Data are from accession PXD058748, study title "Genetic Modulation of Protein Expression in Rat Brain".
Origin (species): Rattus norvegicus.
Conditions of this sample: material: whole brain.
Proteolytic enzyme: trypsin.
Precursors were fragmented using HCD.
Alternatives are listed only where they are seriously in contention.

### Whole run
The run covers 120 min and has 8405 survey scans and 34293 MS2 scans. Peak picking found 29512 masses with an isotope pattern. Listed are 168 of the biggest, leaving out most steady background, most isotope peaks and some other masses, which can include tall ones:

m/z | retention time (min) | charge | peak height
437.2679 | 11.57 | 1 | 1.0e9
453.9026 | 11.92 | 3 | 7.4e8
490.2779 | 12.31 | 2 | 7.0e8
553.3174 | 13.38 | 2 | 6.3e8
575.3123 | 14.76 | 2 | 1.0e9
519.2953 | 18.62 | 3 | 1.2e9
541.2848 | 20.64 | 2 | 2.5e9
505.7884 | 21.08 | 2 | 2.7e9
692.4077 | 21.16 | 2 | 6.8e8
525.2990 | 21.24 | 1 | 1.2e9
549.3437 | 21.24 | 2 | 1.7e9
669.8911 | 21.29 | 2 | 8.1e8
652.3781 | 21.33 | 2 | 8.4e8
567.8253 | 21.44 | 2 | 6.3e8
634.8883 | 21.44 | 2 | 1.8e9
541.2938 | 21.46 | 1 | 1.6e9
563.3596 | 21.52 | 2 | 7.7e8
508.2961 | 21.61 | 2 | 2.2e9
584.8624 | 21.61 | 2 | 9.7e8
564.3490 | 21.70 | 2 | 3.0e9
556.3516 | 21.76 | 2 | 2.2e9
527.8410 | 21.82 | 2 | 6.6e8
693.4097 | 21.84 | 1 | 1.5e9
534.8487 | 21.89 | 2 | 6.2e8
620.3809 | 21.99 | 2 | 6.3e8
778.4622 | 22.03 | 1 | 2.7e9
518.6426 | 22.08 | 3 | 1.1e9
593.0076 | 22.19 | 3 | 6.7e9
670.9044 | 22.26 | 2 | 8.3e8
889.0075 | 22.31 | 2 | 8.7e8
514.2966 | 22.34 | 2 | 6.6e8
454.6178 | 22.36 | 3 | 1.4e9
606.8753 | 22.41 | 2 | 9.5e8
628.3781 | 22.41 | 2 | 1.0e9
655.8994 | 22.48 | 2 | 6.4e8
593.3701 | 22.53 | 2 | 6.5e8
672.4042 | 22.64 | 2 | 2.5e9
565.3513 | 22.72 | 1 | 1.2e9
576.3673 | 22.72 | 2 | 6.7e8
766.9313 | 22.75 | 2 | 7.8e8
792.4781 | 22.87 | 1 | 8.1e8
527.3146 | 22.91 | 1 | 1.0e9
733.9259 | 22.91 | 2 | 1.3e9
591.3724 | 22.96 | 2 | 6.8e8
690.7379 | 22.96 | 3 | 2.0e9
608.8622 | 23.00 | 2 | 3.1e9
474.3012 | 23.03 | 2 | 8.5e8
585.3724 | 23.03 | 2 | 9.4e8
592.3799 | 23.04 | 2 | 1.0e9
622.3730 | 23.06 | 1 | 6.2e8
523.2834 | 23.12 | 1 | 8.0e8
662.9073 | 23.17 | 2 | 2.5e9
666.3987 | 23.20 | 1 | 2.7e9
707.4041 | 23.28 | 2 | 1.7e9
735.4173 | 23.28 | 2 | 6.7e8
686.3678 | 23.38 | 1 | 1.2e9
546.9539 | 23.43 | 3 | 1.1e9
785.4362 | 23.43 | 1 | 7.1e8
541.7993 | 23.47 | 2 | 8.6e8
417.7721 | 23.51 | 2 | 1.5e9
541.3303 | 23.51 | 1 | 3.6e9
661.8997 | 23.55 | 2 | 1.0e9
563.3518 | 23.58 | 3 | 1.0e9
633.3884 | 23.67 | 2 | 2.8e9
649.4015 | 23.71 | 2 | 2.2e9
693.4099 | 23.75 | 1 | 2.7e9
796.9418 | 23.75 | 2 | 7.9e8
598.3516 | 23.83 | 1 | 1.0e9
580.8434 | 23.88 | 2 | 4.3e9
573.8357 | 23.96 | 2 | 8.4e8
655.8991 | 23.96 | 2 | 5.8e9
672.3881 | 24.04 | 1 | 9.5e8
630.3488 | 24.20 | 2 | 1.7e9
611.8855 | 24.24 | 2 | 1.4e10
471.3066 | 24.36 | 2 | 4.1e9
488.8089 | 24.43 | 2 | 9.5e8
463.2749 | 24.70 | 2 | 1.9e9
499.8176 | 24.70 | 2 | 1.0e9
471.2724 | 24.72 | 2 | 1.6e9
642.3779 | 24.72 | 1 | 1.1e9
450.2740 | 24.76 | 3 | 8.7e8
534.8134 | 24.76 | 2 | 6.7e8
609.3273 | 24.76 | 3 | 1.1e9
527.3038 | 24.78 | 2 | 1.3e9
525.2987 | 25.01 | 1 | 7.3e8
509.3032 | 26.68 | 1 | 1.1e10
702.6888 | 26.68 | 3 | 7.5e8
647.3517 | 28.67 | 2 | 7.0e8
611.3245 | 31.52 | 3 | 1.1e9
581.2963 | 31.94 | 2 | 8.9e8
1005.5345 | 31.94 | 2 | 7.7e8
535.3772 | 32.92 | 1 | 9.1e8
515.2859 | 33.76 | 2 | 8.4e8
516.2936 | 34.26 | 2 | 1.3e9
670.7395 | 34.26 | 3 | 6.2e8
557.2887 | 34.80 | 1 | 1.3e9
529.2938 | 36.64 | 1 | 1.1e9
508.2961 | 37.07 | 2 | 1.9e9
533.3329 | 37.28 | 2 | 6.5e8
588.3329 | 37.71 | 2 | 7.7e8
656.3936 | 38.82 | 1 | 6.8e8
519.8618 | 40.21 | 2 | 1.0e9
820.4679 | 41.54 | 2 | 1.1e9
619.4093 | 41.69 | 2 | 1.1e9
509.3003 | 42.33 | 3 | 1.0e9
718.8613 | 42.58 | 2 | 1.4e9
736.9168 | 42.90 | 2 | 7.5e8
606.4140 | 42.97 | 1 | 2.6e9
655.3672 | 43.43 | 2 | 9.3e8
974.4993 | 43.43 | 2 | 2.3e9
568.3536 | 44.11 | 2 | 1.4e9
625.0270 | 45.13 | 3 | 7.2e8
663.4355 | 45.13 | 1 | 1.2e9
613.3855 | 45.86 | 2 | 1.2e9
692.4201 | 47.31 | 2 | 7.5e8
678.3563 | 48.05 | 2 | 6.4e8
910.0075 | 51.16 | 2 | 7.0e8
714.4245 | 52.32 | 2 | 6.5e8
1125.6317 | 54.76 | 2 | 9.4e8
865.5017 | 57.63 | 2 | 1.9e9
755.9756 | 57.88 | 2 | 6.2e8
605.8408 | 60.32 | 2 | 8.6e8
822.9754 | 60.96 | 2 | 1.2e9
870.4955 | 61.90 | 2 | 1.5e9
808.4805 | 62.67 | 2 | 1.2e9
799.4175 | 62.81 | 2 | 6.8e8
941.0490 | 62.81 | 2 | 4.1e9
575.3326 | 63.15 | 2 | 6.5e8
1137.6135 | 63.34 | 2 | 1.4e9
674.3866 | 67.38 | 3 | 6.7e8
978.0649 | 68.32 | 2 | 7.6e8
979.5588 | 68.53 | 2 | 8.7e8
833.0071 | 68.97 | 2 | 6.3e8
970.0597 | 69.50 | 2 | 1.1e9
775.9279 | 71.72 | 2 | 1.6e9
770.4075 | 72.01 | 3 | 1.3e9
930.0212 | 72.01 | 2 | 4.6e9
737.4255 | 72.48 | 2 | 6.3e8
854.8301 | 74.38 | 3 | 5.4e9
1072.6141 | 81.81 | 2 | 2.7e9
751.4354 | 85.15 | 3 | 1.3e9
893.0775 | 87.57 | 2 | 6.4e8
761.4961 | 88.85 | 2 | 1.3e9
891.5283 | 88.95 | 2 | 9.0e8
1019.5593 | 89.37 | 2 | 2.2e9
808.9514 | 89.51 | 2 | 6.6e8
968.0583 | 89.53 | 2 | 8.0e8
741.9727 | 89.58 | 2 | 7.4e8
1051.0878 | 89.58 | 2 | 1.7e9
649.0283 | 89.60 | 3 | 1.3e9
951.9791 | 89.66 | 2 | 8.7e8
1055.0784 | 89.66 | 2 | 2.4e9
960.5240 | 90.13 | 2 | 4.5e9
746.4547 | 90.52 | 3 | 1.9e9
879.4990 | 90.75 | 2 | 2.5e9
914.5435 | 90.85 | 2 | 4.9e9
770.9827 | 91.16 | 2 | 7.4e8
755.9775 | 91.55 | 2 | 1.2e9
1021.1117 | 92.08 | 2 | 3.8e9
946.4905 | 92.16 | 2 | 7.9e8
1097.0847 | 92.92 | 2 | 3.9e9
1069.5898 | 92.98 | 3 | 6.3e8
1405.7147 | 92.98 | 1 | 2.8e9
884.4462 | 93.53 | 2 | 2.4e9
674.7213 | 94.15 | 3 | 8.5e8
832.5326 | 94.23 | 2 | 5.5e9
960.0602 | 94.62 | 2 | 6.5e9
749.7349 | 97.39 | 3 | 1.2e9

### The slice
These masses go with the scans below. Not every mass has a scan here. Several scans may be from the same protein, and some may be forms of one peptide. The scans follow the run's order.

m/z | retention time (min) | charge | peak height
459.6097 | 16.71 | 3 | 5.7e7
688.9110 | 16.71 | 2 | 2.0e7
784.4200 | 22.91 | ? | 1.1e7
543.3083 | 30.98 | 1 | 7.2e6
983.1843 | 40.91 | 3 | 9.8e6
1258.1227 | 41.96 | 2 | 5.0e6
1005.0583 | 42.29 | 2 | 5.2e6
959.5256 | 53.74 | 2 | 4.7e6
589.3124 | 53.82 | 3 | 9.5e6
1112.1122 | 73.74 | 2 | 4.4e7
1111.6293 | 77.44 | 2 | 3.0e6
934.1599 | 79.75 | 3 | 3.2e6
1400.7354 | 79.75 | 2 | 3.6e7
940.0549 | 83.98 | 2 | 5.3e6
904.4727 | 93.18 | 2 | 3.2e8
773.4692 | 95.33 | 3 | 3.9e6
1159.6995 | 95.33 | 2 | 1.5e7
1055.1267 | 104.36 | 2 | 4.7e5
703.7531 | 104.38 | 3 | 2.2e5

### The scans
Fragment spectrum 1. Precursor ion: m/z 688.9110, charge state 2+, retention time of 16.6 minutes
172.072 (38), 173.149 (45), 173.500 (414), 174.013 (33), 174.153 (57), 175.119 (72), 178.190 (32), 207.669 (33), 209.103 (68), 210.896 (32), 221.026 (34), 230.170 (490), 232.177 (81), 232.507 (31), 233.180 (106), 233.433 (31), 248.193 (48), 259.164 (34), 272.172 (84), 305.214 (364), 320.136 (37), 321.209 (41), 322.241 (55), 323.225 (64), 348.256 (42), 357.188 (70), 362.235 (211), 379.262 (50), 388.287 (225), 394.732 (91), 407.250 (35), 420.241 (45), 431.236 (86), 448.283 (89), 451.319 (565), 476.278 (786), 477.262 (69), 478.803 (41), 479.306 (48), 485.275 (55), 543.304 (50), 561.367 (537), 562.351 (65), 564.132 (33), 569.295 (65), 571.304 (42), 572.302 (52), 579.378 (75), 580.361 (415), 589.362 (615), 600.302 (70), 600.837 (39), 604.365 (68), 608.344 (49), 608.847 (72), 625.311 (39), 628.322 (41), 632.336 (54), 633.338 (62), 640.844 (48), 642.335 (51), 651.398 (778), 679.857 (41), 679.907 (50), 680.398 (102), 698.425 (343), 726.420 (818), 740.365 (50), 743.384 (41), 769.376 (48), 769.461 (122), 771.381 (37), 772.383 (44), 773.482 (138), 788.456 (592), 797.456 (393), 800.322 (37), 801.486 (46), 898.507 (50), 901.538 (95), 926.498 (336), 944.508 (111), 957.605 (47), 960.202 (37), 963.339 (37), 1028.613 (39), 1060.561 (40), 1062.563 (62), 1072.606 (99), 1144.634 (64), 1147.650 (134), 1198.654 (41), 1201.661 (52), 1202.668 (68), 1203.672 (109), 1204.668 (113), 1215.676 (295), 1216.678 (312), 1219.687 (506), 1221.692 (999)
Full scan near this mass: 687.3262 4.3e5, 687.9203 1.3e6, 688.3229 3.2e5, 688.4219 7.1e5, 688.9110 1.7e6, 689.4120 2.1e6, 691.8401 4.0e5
Sequence: (tmtpro)-GNIHAEK(tmtpro), probability 0.98
Peak assignments:
209.103: internal-HA
305.214: intact tag
362.235: b1
394.732: y4^2+
448.283: a2
451.319: y1
476.278: b2
561.367: a3
562.351: y2-H2O
580.361: y2
589.362: b3
651.398: y3
679.907: prec-H2O^2+
680.398: prec-NH3^2+
698.425: a4
726.420: b4
769.461: a5
788.456: y4
797.456: b5
898.507: a6
901.538: y5
926.498: b6

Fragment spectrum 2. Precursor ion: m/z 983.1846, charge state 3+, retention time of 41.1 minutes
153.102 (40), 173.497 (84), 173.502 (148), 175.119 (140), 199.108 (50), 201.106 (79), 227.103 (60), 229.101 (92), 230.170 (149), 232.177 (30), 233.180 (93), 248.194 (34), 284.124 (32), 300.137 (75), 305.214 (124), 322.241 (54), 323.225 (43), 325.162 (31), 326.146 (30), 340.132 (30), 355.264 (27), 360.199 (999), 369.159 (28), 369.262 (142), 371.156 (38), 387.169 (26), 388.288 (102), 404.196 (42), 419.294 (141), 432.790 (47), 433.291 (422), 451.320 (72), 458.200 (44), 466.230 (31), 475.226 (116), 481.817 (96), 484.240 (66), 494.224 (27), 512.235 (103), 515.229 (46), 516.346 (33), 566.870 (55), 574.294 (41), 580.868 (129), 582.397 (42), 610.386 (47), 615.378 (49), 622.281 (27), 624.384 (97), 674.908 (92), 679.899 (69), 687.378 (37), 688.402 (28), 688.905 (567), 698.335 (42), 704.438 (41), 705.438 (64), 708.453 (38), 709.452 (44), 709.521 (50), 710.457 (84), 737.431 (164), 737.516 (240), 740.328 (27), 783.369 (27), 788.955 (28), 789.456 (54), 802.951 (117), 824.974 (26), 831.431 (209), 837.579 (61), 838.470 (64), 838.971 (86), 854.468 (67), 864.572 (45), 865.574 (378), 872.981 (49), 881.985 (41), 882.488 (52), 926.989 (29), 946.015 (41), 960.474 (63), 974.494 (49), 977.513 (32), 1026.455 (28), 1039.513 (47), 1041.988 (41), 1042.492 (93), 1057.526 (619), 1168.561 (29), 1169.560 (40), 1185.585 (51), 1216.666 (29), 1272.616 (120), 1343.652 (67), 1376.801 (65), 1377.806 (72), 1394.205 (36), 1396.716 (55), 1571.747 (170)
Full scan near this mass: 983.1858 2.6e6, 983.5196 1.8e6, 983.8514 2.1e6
Sequence: (tmtpro)-K(tmtpro)QPPTSEPMASQPEGSLVDGQR, probability 0.99
Peak assignments:
175.119: y1
199.108: internal-PT
201.106: internal-PM-CO
227.103: internal-EP
229.101: internal-PM
284.124: internal-PEG
300.137: internal-PMA
305.214: intact tag
360.199: y3
369.262: b1^2+
371.156: internal-PEGS
387.169: internal-PMAS
433.291: b2^2+
458.200: y4-NH3
475.226: y4
481.817: b3^2+
484.240: internal-PEGSL
512.235: internal-PPTSE
515.229: internal-PMASQ
574.294: y5
580.868: b5^2+
615.378: b6-H2O^2+
624.384: b6^2+
679.899: b7-H2O^2+
687.378: y6
688.905: b7^2+
709.521: a1
737.431: b8^2+
737.516: b1
802.951: b9^2+
831.431: y8
837.579: a2
838.470: b10^2+
838.971: b10^2+ iso1
865.574: b2
872.981: b11-H2O^2+
881.985: b11^2+
882.488: b11^2+ iso1
946.015: b12^2+
960.474: y9
977.513: prec-NH3^3+
1039.513: y10-H2O
1041.988: y20^2+
1042.492: y20^2+ iso1
1057.526: y10
1168.561: y11-NH3
1169.560: y11-NH3 iso1
1185.585: y11
1272.616: y12
1343.652: y13
1376.801: b7
1377.806: b7 iso1
1571.747: y15

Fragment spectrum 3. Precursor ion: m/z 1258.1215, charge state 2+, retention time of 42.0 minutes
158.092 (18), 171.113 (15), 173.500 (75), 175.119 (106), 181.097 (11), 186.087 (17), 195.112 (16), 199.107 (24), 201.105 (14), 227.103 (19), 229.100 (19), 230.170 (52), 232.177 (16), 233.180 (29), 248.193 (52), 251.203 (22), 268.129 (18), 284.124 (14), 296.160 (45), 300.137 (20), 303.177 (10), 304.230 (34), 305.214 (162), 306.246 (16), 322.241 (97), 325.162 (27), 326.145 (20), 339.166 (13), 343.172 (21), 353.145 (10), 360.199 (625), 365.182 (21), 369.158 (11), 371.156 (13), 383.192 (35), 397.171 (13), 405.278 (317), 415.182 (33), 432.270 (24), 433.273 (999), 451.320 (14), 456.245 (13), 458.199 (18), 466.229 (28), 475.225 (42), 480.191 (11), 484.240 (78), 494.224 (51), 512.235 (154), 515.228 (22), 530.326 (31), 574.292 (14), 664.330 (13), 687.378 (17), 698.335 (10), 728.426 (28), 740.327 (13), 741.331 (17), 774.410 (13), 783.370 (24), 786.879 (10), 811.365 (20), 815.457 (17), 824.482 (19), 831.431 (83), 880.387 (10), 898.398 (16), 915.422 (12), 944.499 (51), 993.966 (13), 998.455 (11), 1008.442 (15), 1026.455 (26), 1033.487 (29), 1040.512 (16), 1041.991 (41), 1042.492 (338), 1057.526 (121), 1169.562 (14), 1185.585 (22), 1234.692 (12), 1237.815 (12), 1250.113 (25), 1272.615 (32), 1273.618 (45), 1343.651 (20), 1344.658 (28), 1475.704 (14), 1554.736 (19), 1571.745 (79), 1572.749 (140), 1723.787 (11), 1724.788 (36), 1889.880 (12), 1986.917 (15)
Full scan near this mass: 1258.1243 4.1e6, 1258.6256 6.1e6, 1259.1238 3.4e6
Relative to scan 2, this peptide measures about 432.30 Da lighter. Recurring here: that scan's y6, y8, y10, y11, y12, y13, y15 and y20^2+. Moved by the same mass: scan 2's b2 to 433.273 (b1 here), b7 to 944.499 (b6 here).
Sequence: (tmtpro)-QPPTSEPMASQPEGSLVDGQR, probability 0.99
Peak assignments:
158.092: y1-NH3
171.113: internal-PT-CO
175.119: y1
181.097: internal-PT-H2O
186.087: internal-GQ
195.112: internal-PP
199.107: internal-PT
201.105: internal-PM-CO
227.103: internal-EP
229.100: internal-PM
284.124: internal-PEG
296.160: internal-PPT
300.137: internal-PMA
303.177: y2
305.214: intact tag
343.172: y3-NH3
360.199: y3
371.156: internal-PEGS
383.192: internal-PPTS
405.278: a1
415.182: internal-PTSE
433.273: b1
458.199: y4-NH3
475.225: y4
484.240: internal-PEGSL
512.235: internal-PPTSE
515.228: internal-PMASQ
530.326: b2
574.292: y5
687.378: y6
728.426: b4
774.410: y7
815.457: b5
831.431: y8
944.499: b6
1041.991: y20^2+
1057.526: y10
1185.585: y11
1272.615: y12
1273.618: y12 iso1
1343.651: y13
1344.658: y13 iso1
1571.745: y15
1572.749: y15 iso1

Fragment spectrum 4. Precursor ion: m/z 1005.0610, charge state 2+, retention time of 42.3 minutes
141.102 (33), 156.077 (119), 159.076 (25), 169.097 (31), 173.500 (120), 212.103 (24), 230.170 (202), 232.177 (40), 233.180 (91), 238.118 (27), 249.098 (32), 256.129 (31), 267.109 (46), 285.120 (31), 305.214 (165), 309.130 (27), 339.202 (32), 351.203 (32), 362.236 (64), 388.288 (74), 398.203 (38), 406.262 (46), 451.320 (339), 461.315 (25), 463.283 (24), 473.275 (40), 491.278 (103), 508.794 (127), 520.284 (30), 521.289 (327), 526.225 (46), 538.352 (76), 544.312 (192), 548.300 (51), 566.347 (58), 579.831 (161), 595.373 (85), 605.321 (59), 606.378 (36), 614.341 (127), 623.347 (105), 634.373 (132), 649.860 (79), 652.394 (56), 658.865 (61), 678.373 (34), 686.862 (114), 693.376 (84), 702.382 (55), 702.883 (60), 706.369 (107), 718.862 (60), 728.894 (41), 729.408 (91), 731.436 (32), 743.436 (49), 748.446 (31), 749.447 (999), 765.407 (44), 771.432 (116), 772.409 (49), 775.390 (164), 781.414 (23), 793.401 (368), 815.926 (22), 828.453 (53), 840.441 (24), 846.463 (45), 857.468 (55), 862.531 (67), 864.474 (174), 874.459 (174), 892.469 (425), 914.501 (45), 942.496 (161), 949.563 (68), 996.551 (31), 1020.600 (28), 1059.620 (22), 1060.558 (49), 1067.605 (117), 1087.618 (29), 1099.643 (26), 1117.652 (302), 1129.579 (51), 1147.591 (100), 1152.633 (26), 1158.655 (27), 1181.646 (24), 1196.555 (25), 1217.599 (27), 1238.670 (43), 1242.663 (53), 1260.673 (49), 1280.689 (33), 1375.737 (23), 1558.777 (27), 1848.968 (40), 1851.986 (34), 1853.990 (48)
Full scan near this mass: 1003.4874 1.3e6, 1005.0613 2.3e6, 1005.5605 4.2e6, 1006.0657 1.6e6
Sequence: (tmtpro)-GEGGTSVPASLPGGSK(tmtpro), probability 0.99
Peak assignments:
141.102: internal-PA-CO
159.076: internal-GT
169.097: internal-PA
212.103: internal-PGG
238.118: internal-PAS-H2O
256.129: internal-PAS
305.214: intact tag
362.236: b1
451.320: y1
463.283: a2
491.278: b2
538.352: y2
548.300: b3
595.373: y3
605.321: b4
652.394: y4
678.373: a5
706.369: b5
731.436: y5-H2O
749.447: y5
765.407: a6
775.390: b6-H2O
793.401: b6
815.926: y15-NH3^2+
862.531: y6
864.474: a7
874.459: b7-H2O
892.469: b7
949.563: y7
996.551: prec-NH3^2+
1020.600: y8
1060.558: b9
1099.643: y9-H2O
1117.652: y9
1129.579: b10-H2O
1147.591: b10
1242.663: b11-H2O
1260.673: b11

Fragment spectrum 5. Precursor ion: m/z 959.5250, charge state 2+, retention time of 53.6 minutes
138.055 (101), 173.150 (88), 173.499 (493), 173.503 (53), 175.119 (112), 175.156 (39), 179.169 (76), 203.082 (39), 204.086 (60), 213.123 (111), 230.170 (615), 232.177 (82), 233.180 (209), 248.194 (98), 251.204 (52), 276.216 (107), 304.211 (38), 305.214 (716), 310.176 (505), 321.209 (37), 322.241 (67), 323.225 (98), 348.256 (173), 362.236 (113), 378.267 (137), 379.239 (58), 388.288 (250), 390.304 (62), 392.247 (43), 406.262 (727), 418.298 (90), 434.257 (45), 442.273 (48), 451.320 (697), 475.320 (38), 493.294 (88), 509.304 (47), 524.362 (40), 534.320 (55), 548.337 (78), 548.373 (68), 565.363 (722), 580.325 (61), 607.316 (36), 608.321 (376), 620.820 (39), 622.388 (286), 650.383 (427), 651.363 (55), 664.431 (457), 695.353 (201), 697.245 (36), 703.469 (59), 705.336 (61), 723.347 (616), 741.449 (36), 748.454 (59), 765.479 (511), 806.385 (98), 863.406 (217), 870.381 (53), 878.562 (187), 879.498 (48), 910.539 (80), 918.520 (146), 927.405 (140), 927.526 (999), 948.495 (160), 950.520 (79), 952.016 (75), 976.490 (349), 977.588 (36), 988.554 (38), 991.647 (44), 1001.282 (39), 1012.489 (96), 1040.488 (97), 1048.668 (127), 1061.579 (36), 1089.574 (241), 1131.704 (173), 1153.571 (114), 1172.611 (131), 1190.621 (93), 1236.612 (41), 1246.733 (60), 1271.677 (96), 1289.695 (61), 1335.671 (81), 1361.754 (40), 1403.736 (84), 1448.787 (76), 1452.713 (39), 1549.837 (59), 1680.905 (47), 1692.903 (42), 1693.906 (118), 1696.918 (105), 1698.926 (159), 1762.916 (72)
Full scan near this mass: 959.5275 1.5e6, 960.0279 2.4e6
Sequence: (tmtpro)-TSDDM(ox)GLLTVNK(tmtpro), probability 0.99
Peak assignments:
305.214: intact tag
378.267: a1
406.262: b1
451.320: y1
493.294: b2
548.337: y2-NH3
565.363: y2
580.325: a3
608.321: b3
664.431: y3
695.353: a4
705.336: b4-H2O
723.347: b4
748.454: y4-NH3
765.479: y4
806.385: b5-CH4SO
863.406: b6-CH4SO
870.381: b5
878.562: y5
927.405: b6
927.526: prec-CH4SO^2+
950.520: prec-H2O^2+
976.490: b7-CH4SO
991.647: y6
1012.489: a7
1040.488: b7
1048.668: y7
1089.574: b8-CH4SO
1131.704: y8-CH4SO
1153.571: b8
1190.621: b9-CH4SO
1236.612: b9-H2O
1246.733: y9-CH4SO
1289.695: b10-CH4SO
1335.671: b10-H2O
1361.754: y10-CH4SO
1403.736: b11-CH4SO
1448.787: y11-CH4SO

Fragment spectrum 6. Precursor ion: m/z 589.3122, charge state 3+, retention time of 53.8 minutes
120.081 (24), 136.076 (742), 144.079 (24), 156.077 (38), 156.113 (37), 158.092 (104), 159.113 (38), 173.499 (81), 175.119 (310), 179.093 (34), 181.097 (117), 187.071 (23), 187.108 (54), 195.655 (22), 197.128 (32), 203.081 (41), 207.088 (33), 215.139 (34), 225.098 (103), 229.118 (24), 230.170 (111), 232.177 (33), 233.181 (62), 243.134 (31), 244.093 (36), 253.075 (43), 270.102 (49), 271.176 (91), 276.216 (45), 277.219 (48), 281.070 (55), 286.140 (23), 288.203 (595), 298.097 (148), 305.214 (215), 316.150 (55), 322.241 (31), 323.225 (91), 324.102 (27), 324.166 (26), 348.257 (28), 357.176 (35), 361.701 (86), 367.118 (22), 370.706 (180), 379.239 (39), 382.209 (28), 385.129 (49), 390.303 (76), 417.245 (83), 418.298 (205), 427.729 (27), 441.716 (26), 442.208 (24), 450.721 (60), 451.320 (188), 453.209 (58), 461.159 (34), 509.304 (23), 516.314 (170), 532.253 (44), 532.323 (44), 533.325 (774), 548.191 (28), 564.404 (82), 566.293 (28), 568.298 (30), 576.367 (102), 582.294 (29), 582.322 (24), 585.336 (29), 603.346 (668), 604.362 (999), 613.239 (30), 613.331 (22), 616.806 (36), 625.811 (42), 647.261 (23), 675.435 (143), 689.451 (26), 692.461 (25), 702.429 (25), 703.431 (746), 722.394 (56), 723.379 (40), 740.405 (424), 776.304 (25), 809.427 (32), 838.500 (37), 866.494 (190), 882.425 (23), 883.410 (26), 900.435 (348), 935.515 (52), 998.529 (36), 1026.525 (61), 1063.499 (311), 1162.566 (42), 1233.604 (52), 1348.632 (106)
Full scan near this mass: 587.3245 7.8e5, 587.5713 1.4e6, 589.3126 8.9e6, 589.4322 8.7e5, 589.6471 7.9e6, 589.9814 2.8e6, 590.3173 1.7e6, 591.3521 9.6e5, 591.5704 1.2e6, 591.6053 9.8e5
Sequence: (tmtpro)-IDAVYC(cam)HSVELR, probability 0.99
Peak assignments:
136.076: imm Y
158.092: y1-NH3
159.113: internal-SV-CO
175.119: y1
187.071: internal-DA
187.108: internal-SV
207.088: internal-HS-H2O
215.139: internal-EL-CO
225.098: internal-HS
229.118: internal-VE
243.134: internal-EL
270.102: internal-C(cam)H-CO
271.176: y2-NH3
286.140: internal-DAV
288.203: y2
298.097: internal-C(cam)H
305.214: intact tag
316.150: internal-SVE
324.102: internal-YC(cam)
324.166: internal-HSV
361.701: y6-H2O^2+
367.118: internal-C(cam)HS-H2O
370.706: y6^2+
385.129: internal-C(cam)HS
390.303: a1
417.245: y3
418.298: b1
441.716: y7-H2O^2+
442.208: y7-NH3^2+
450.721: y7^2+
453.209: internal-HSVE
461.159: internal-YC(cam)H
516.314: y4
532.253: y8^2+
533.325: b2
548.191: internal-YC(cam)HS
576.367: a3
582.294: b7^2+
585.336: y5-H2O
603.346: y5
604.362: b3
616.806: b8-H2O^2+
625.811: b8^2+
675.435: a4
703.431: b4
722.394: y6-H2O
723.379: y6-NH3
740.405: y6
838.500: a5
866.494: b5
882.425: y7-H2O
883.410: y7-NH3
900.435: y7
998.529: a6
1026.525: b6
1063.499: y8
1162.566: y9
1233.604: y10
1348.632: y11

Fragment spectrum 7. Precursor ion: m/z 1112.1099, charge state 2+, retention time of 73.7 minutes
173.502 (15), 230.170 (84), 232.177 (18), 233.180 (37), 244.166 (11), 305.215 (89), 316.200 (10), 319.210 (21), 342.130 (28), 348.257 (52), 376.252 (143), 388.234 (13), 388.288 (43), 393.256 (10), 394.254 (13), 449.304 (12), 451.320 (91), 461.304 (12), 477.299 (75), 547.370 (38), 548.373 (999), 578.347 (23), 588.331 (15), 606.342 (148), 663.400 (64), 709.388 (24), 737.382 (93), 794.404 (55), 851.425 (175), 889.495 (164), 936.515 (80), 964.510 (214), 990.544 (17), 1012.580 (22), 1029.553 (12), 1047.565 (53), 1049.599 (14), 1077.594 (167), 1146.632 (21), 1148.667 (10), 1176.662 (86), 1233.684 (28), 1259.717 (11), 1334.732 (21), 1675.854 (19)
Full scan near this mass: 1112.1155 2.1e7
Sequence: (tmtpro)-ATEMGGILVGTPEDPK(tmtpro), probability 0.99
Peak assignments:
305.215: intact tag
342.130: internal-PED
348.257: a1
376.252: b1
449.304: a2
451.320: y1
477.299: b2
548.373: y2
578.347: a3
588.331: b3-H2O
606.342: b3
663.400: y3
709.388: a4
737.382: b4
794.404: b5
851.425: b6
889.495: y5
936.515: a7
964.510: b7
990.544: y6
1029.553: y7-H2O
1047.565: y7
1049.599: a8
1077.594: b8
1146.632: y8
1148.667: a9
1176.662: b9
1233.684: b10
1259.717: y9
1334.732: b11
1675.854: b14

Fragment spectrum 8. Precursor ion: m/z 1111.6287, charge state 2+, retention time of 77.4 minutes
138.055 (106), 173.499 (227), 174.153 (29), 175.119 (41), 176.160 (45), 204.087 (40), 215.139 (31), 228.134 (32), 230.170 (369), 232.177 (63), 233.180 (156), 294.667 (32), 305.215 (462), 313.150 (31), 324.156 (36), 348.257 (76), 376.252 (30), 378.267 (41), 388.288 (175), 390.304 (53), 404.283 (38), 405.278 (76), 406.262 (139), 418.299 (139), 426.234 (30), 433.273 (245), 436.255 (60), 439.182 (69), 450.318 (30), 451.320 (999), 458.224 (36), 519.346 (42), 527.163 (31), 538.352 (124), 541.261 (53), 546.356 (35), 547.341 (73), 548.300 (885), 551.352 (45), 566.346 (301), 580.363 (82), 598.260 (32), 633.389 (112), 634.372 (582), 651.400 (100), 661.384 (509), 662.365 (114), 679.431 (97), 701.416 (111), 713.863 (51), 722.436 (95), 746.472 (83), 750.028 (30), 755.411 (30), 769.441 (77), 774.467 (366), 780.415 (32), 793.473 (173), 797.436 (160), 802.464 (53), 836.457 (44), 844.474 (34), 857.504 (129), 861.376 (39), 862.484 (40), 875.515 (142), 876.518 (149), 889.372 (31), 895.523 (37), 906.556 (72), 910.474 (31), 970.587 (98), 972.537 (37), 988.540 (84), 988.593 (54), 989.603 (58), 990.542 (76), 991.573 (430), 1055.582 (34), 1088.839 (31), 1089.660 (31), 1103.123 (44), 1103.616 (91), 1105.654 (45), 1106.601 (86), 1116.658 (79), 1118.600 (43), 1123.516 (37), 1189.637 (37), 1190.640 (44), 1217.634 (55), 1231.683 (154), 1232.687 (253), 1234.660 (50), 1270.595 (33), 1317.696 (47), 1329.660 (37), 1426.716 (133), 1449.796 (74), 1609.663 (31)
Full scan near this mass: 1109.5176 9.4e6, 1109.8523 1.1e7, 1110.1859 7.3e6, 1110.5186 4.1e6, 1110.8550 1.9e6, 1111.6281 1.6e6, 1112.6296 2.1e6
Sequence: (tmtpro)-QDIITLQDPTNLDK(tmtpro), probability 0.99
Peak assignments:
215.139: internal-IT
228.134: internal-NL
305.215: intact tag
313.150: internal-PTN
405.278: a1
426.234: internal-PTNL
433.273: b1
451.320: y1
458.224: internal-TLQD
541.261: internal-PTNLD
548.300: b2
566.346: y2
633.389: a3
661.384: b3
679.431: y3
746.472: a4
774.467: b4
793.473: y4
857.504: b5-H2O
875.515: b5
876.518: y5-H2O
970.587: b6-H2O
988.593: b6
989.603: b6 iso1
991.573: y6
1103.123: prec-NH3^2+
1103.616: prec-NH3^2+ iso1
1106.601: y7
1116.658: b7
1217.634: y8-NH3
1231.683: b8
1234.660: y8
Likely interfering peptide: (tmtpro)-IEDLSQQAQLAAAEK(tmtpro)/2 at m/z 1112.13, with b2 547.341, y2 580.363, y3 651.400, b3 662.365, y4 722.436, b5 862.484, y6 906.556, b6 990.542, y8 1105.654, b7 1118.600, b8 1189.637, b9 1317.696

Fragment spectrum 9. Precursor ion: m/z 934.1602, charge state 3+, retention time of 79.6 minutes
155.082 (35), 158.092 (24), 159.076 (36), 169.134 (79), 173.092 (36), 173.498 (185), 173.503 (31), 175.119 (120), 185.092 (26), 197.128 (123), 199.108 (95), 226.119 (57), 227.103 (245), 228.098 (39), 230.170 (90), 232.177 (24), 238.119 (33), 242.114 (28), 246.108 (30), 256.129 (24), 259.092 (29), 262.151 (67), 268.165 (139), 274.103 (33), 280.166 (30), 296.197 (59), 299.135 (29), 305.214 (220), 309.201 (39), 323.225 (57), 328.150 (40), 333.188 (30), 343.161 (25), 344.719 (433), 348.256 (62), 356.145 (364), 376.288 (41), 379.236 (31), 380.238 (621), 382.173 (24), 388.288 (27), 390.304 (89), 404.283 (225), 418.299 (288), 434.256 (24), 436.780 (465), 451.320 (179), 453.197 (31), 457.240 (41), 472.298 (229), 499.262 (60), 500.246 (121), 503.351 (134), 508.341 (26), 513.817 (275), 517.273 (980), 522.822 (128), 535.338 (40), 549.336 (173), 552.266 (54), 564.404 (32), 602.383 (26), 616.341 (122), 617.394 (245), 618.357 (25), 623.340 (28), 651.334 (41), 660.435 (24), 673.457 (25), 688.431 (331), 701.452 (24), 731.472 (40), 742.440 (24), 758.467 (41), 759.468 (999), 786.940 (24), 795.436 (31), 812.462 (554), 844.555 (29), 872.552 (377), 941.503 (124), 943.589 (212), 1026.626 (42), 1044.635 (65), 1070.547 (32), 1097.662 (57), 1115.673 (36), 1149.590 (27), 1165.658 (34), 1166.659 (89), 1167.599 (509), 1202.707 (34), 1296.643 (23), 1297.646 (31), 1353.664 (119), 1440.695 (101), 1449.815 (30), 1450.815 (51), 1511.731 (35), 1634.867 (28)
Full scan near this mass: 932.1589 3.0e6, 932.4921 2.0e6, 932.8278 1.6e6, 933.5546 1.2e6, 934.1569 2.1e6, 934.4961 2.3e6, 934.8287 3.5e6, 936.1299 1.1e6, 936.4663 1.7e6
Sequence: (tmtpro)-VVNAAIATASSASGEPEEPVVPSASR, probability 0.99
Peak assignments:
155.082: internal-AT-H2O
158.092: y1-NH3
159.076: internal-AS
169.134: internal-PV-CO
173.092: internal-AT
175.119: y1
185.092: internal-PS
197.128: internal-PV
199.108: internal-EP-CO
227.103: internal-EP
228.098: internal-ASS-H2O
238.119: internal-PSA-H2O
246.108: internal-ASS
256.129: internal-PSA
259.092: internal-EE
262.151: y2
274.103: internal-SGE
296.197: internal-PVV
305.214: intact tag
333.188: y3
343.161: internal-PSAS
356.145: internal-EPE
376.288: a1
404.283: b1
453.197: internal-PEEP
499.262: y5-H2O
500.246: y5-NH3
503.351: b2
517.273: y5
552.266: internal-PEEPV
616.341: y6
617.394: b3
651.334: internal-PEEPVV
660.435: a4
688.431: b4
731.472: a5
742.440: b5-NH3
759.468: b5
795.436: y8-NH3
812.462: y8
844.555: a6
872.552: b6
941.503: y9
943.589: b7
1026.626: b8-H2O
1044.635: b8
1070.547: y10
1097.662: b9-H2O
1115.673: b9
1149.590: y11-H2O
1167.599: y11
1202.707: b10
1296.643: y12
1297.646: y12 iso1
1353.664: y13
1440.695: y14
1511.731: y15

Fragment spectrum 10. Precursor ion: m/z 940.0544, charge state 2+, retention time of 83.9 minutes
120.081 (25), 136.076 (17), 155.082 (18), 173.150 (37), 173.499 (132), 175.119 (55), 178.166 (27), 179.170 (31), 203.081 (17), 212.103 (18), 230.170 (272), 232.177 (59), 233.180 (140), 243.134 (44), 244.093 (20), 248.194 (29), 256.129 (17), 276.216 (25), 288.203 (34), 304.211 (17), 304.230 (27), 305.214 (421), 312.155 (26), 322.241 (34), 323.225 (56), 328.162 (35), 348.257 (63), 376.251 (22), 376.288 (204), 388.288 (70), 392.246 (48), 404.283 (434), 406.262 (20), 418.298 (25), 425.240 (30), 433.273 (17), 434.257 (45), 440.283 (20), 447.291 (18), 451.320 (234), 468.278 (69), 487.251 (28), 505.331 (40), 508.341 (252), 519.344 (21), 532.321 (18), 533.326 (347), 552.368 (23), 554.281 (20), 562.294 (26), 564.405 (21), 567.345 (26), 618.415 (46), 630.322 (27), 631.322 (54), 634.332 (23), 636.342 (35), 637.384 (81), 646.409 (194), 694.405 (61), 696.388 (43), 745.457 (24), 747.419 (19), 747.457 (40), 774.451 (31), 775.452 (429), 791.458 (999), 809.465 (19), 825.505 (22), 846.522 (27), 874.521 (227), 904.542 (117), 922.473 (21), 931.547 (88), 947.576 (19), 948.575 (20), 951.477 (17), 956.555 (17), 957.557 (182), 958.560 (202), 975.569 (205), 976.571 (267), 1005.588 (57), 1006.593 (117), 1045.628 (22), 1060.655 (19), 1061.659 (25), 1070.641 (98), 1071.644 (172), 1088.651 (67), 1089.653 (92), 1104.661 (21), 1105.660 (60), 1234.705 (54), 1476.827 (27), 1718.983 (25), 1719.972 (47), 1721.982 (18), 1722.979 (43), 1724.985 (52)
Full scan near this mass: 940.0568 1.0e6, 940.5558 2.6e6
Sequence: (tmtpro)-VELEVTLPGEGK(tmtpro), probability 0.99
Peak assignments:
155.082: internal-PG
243.134: internal-EL
244.093: internal-GEG
305.214: intact tag
376.288: a1
404.283: b1
451.320: y1
505.331: a2
508.341: y2
533.326: b2
618.415: a3
637.384: y3
646.409: b3
694.405: y4
747.457: a4
775.452: b4
791.458: y5
846.522: a5
874.521: b5
904.542: y6
931.547: prec-NH3^2+
947.576: a6
948.575: a6 iso1
957.557: b6-H2O
958.560: b6-H2O iso1
975.569: b6
1005.588: y7
1060.655: a7
1061.659: a7 iso1
1070.641: b7-H2O
1088.651: b7
1104.661: y8

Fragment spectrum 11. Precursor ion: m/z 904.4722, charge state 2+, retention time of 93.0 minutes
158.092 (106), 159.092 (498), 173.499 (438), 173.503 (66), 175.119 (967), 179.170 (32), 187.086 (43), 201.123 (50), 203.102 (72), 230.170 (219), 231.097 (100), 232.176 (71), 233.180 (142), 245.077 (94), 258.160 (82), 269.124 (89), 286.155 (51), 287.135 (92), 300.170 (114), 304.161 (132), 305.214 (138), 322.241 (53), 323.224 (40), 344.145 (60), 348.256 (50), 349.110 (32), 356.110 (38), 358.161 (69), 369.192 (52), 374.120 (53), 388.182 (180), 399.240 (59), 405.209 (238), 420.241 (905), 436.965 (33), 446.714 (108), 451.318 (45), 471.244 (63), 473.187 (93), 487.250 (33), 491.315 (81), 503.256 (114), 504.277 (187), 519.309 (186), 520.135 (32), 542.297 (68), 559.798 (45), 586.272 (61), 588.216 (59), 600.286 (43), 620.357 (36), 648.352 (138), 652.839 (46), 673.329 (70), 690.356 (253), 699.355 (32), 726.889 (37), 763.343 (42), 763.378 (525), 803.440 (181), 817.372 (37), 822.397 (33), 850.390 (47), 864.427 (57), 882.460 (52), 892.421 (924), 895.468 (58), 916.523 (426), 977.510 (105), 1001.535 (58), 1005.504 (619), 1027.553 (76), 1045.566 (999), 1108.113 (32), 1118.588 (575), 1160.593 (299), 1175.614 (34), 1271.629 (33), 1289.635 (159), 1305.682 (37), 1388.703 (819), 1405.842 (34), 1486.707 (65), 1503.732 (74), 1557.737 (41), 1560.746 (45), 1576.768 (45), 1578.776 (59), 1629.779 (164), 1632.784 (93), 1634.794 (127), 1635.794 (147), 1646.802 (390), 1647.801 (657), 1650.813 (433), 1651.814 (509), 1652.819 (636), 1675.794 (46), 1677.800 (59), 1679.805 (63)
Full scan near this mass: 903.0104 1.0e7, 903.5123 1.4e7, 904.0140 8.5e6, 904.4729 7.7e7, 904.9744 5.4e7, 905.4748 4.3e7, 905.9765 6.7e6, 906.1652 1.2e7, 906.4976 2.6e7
Sequence: (tmtpro)-DVEDEILWVTER, probability 0.99
Peak assignments:
158.092: y1-NH3
159.092: imm W
175.119: y1
201.123: internal-VT
203.102: internal-TE-CO
231.097: internal-TE
245.077: internal-ED
258.160: internal-WV-CO
286.155: internal-WV
287.135: y2-NH3
300.170: internal-LW
304.161: y2
305.214: intact tag
344.145: internal-VED
356.110: internal-EDE-H2O
358.161: internal-DEI
374.120: internal-EDE
388.182: y3-NH3
399.240: internal-LWV
405.209: y3
420.241: b1
471.244: internal-DEIL
473.187: internal-VEDE
487.250: y4-NH3
491.315: a2
504.277: y4
519.309: b2
542.297: internal-EILW
620.357: a3
648.352: b3
673.329: y5-NH3
690.356: y5
763.378: b4
803.440: y6
864.427: a5
892.421: b5
895.468: prec-H2O^2+
916.523: y7
977.510: a6
1005.504: b6
1027.553: y8-H2O
1045.566: y8
1118.588: b7
1160.593: y9
1271.629: y10-H2O
1289.635: y10
1388.703: y11

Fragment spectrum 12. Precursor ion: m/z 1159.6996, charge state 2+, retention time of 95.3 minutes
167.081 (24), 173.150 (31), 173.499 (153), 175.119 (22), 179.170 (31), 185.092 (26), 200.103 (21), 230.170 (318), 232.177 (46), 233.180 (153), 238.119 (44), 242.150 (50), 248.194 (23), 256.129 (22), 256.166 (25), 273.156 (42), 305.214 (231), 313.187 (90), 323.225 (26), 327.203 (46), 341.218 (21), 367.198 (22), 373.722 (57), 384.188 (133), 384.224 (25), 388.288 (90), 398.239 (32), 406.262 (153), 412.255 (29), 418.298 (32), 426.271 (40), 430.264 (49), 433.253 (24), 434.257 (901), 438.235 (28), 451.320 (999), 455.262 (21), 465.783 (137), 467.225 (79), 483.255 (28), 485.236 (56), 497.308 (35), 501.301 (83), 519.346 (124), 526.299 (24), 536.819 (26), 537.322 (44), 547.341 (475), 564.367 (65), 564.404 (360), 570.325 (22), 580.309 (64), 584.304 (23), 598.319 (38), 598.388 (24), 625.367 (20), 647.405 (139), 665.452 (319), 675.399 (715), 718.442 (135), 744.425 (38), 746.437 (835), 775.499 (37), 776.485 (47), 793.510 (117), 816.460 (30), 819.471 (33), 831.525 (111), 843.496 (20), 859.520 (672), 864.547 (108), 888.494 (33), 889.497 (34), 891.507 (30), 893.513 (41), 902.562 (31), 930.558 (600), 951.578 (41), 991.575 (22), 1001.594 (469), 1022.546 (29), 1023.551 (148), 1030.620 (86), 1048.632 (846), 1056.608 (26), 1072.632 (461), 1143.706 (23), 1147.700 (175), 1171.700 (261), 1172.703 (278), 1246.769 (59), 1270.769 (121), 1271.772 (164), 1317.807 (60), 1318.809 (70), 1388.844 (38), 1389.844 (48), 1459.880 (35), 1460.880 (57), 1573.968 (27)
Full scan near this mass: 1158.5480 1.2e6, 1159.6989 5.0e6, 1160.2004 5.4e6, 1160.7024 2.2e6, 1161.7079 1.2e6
Sequence: (tmtpro)-ELQALAAAVVPSAQTLK(tmtpro), probability 0.99
Peak assignments:
167.081: internal-PS-H2O
185.092: internal-PS
200.103: internal-QA
238.119: internal-PSA-H2O
242.150: internal-LQ
256.129: internal-PSA
256.166: internal-ALA
305.214: intact tag
313.187: internal-LQA
327.203: internal-ALAA
341.218: internal-AAVV
384.188: internal-PSAQ
384.224: internal-QALA
406.262: a1
426.271: internal-LQAL
434.257: b1
451.320: y1
485.236: internal-PSAQT
519.346: a2
547.341: b2
564.404: y2
598.319: internal-PSAQTL
647.405: a3
665.452: y3
675.399: b3
718.442: a4
746.437: b4
775.499: y4-H2O
776.485: y4-NH3
793.510: y4
831.525: a5
859.520: b5
864.547: y5
902.562: a6
930.558: b6
951.578: y6
1001.594: b7
1030.620: y7-H2O
1048.632: y7
1072.632: b8
1143.706: a9
1147.700: y8
1171.700: b9
1172.703: b9 iso1
1246.769: y9
1270.769: b10
1271.772: b10 iso1
1317.807: y10
1318.809: y10 iso1
1388.844: y11
1389.844: y11 iso1
1459.880: y12
1460.880: y12 iso1

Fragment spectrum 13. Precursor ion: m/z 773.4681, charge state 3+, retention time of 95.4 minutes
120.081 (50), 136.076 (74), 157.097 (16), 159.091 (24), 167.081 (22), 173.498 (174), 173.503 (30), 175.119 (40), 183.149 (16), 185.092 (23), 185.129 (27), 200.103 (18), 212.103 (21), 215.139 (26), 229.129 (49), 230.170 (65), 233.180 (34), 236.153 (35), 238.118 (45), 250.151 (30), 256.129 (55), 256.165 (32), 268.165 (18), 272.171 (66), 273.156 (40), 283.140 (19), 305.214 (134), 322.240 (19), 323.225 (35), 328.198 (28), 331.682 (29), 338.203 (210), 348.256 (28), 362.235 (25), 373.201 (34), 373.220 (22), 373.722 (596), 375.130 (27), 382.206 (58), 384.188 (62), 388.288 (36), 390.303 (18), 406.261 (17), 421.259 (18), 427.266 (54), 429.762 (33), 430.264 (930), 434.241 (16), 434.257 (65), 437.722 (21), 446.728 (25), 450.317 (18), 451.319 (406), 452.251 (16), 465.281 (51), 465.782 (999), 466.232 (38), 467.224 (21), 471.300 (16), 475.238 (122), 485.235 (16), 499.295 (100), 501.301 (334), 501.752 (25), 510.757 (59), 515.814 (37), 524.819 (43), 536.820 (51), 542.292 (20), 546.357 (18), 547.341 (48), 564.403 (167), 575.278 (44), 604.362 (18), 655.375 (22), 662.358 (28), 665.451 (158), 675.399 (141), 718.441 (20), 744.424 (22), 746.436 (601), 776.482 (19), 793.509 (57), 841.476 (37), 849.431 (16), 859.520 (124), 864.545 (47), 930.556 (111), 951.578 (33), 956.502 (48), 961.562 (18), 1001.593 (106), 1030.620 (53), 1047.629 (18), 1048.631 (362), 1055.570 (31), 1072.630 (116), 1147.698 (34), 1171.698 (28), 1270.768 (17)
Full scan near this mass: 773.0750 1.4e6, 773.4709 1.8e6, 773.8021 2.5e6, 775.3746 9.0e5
The same neutral mass as scan 12, at another charge and at about the same time. The peaks in common include that scan's y1, y2, y3, y4, y5, y6, y7 and y8.
Sequence: (tmtpro)-ELQALAAAVVPSAQTLK(tmtpro), probability 0.99
Peak assignments:
238.118: internal-PSA-H2O
256.129: internal-PSA
256.165: internal-ALA
305.214: intact tag
384.188: internal-PSAQ
406.261: a1
434.257: b1
451.319: y1
485.235: internal-PSAQT
515.814: y7-H2O^2+
524.819: y7^2+
547.341: b2
564.403: y2
665.451: y3
675.399: b3
718.441: a4
746.436: b4
776.482: y4-NH3
793.509: y4
859.520: b5
864.545: y5
930.556: b6
951.578: y6
1001.593: b7
1030.620: y7-H2O
1048.631: y7
1072.630: b8
1147.698: y8
1171.698: b9
1270.768: b10

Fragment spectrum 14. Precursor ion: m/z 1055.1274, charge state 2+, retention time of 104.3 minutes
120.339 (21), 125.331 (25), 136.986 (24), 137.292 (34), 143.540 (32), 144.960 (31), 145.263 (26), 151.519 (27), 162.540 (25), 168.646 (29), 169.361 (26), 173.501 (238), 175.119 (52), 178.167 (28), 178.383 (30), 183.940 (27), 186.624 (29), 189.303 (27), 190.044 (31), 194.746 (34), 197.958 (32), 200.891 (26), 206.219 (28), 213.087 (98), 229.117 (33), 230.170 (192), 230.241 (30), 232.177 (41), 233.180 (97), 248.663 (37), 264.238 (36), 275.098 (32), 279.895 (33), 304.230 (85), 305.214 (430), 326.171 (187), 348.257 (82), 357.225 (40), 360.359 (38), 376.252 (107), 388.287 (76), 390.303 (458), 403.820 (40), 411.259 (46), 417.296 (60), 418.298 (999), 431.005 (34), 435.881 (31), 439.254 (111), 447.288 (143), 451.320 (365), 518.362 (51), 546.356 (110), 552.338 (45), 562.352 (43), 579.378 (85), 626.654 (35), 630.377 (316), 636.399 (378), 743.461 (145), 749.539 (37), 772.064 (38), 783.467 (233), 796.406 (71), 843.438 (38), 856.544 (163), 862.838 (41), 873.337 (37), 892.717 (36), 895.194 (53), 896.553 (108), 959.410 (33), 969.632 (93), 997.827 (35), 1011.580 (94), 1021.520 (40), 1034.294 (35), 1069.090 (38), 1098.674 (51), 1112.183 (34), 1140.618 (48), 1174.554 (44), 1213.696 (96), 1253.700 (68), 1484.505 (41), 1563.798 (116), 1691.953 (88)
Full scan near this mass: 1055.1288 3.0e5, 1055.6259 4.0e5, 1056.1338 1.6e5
Sequence: (tmtpro)-LPDLLLEDLFGQK(tmtpro), probability 0.99
Peak assignments:
213.087: internal-PD
229.117: internal-DL
305.214: intact tag
326.171: internal-PDL
390.303: a1
418.298: b1
439.254: internal-PDLL
451.320: y1
552.338: internal-PDLLL
562.352: y2-NH3
579.378: y2
630.377: b3
636.399: y3
743.461: b4
783.467: y4
856.544: b5
896.553: y5
969.632: b6
1011.580: y6
1098.674: b7
1140.618: y7
1213.696: b8
1253.700: y8
1691.953: y12

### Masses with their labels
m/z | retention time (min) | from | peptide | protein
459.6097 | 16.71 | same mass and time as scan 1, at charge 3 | (tmtpro)-GNIHAEK(tmtpro) | Sptbn2
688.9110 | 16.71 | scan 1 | (tmtpro)-GNIHAEK(tmtpro) | Sptbn2
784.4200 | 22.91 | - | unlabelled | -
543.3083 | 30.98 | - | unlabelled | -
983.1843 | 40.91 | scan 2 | (tmtpro)-K(tmtpro)QPPTSEPMASQPEGSLVDGQR | Sptbn2
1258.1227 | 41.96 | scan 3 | (tmtpro)-QPPTSEPMASQPEGSLVDGQR | Sptbn2
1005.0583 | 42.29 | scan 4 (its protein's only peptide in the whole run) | (tmtpro)-GEGGTSVPASLPGGSK(tmtpro) | Zfp385a (rests on one peptide)
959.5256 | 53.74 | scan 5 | (tmtpro)-TSDDM(ox)GLLTVNK(tmtpro) | Ephx2
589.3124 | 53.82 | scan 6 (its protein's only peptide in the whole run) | (tmtpro)-IDAVYC(cam)HSVELR | Nf1 (rests on one peptide)
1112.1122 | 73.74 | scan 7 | (tmtpro)-ATEMGGILVGTPEDPK(tmtpro) | Ephx2
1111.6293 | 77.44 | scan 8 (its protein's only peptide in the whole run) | (tmtpro)-QDIITLQDPTNLDK(tmtpro) | Ppil2 (rests on one peptide)
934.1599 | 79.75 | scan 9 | (tmtpro)-VVNAAIATASSASGEPEEPVVPSASR | Sptbn2
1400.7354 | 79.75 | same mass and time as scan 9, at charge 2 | (tmtpro)-VVNAAIATASSASGEPEEPVVPSASR | Sptbn2
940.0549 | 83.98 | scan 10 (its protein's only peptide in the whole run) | (tmtpro)-VELEVTLPGEGK(tmtpro) | Ago2 (rests on one peptide)
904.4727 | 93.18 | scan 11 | (tmtpro)-DVEDEILWVTER | Sptbn2
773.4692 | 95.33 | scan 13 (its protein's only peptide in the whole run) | (tmtpro)-ELQALAAAVVPSAQTLK(tmtpro) | Pde5a (rests on one peptide)
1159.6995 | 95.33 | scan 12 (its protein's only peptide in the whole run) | (tmtpro)-ELQALAAAVVPSAQTLK(tmtpro) | Pde5a (rests on one peptide)
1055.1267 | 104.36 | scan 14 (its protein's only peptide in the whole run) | (tmtpro)-LPDLLLEDLFGQK(tmtpro) | Lipa (rests on one peptide)
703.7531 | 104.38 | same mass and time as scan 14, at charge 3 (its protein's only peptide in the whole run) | (tmtpro)-LPDLLLEDLFGQK(tmtpro) | Lipa (rests on one peptide)

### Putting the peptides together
- Scans 1, 2, 3, 9 and 11: 5 peptides of Spectrin beta chain, non-erythrocytic 2 (Sptbn2, Q9QWN8). These scans cover residues 1242-1248, 1496-1507, 2096-2117 and 2322-2347 of its 2388 residues.
- Scans 5 and 7: 2 peptides of Bifunctional epoxide hydrolase 2 (Ephx2, P80299). These scans cover residues 409-436 of its 554 residues.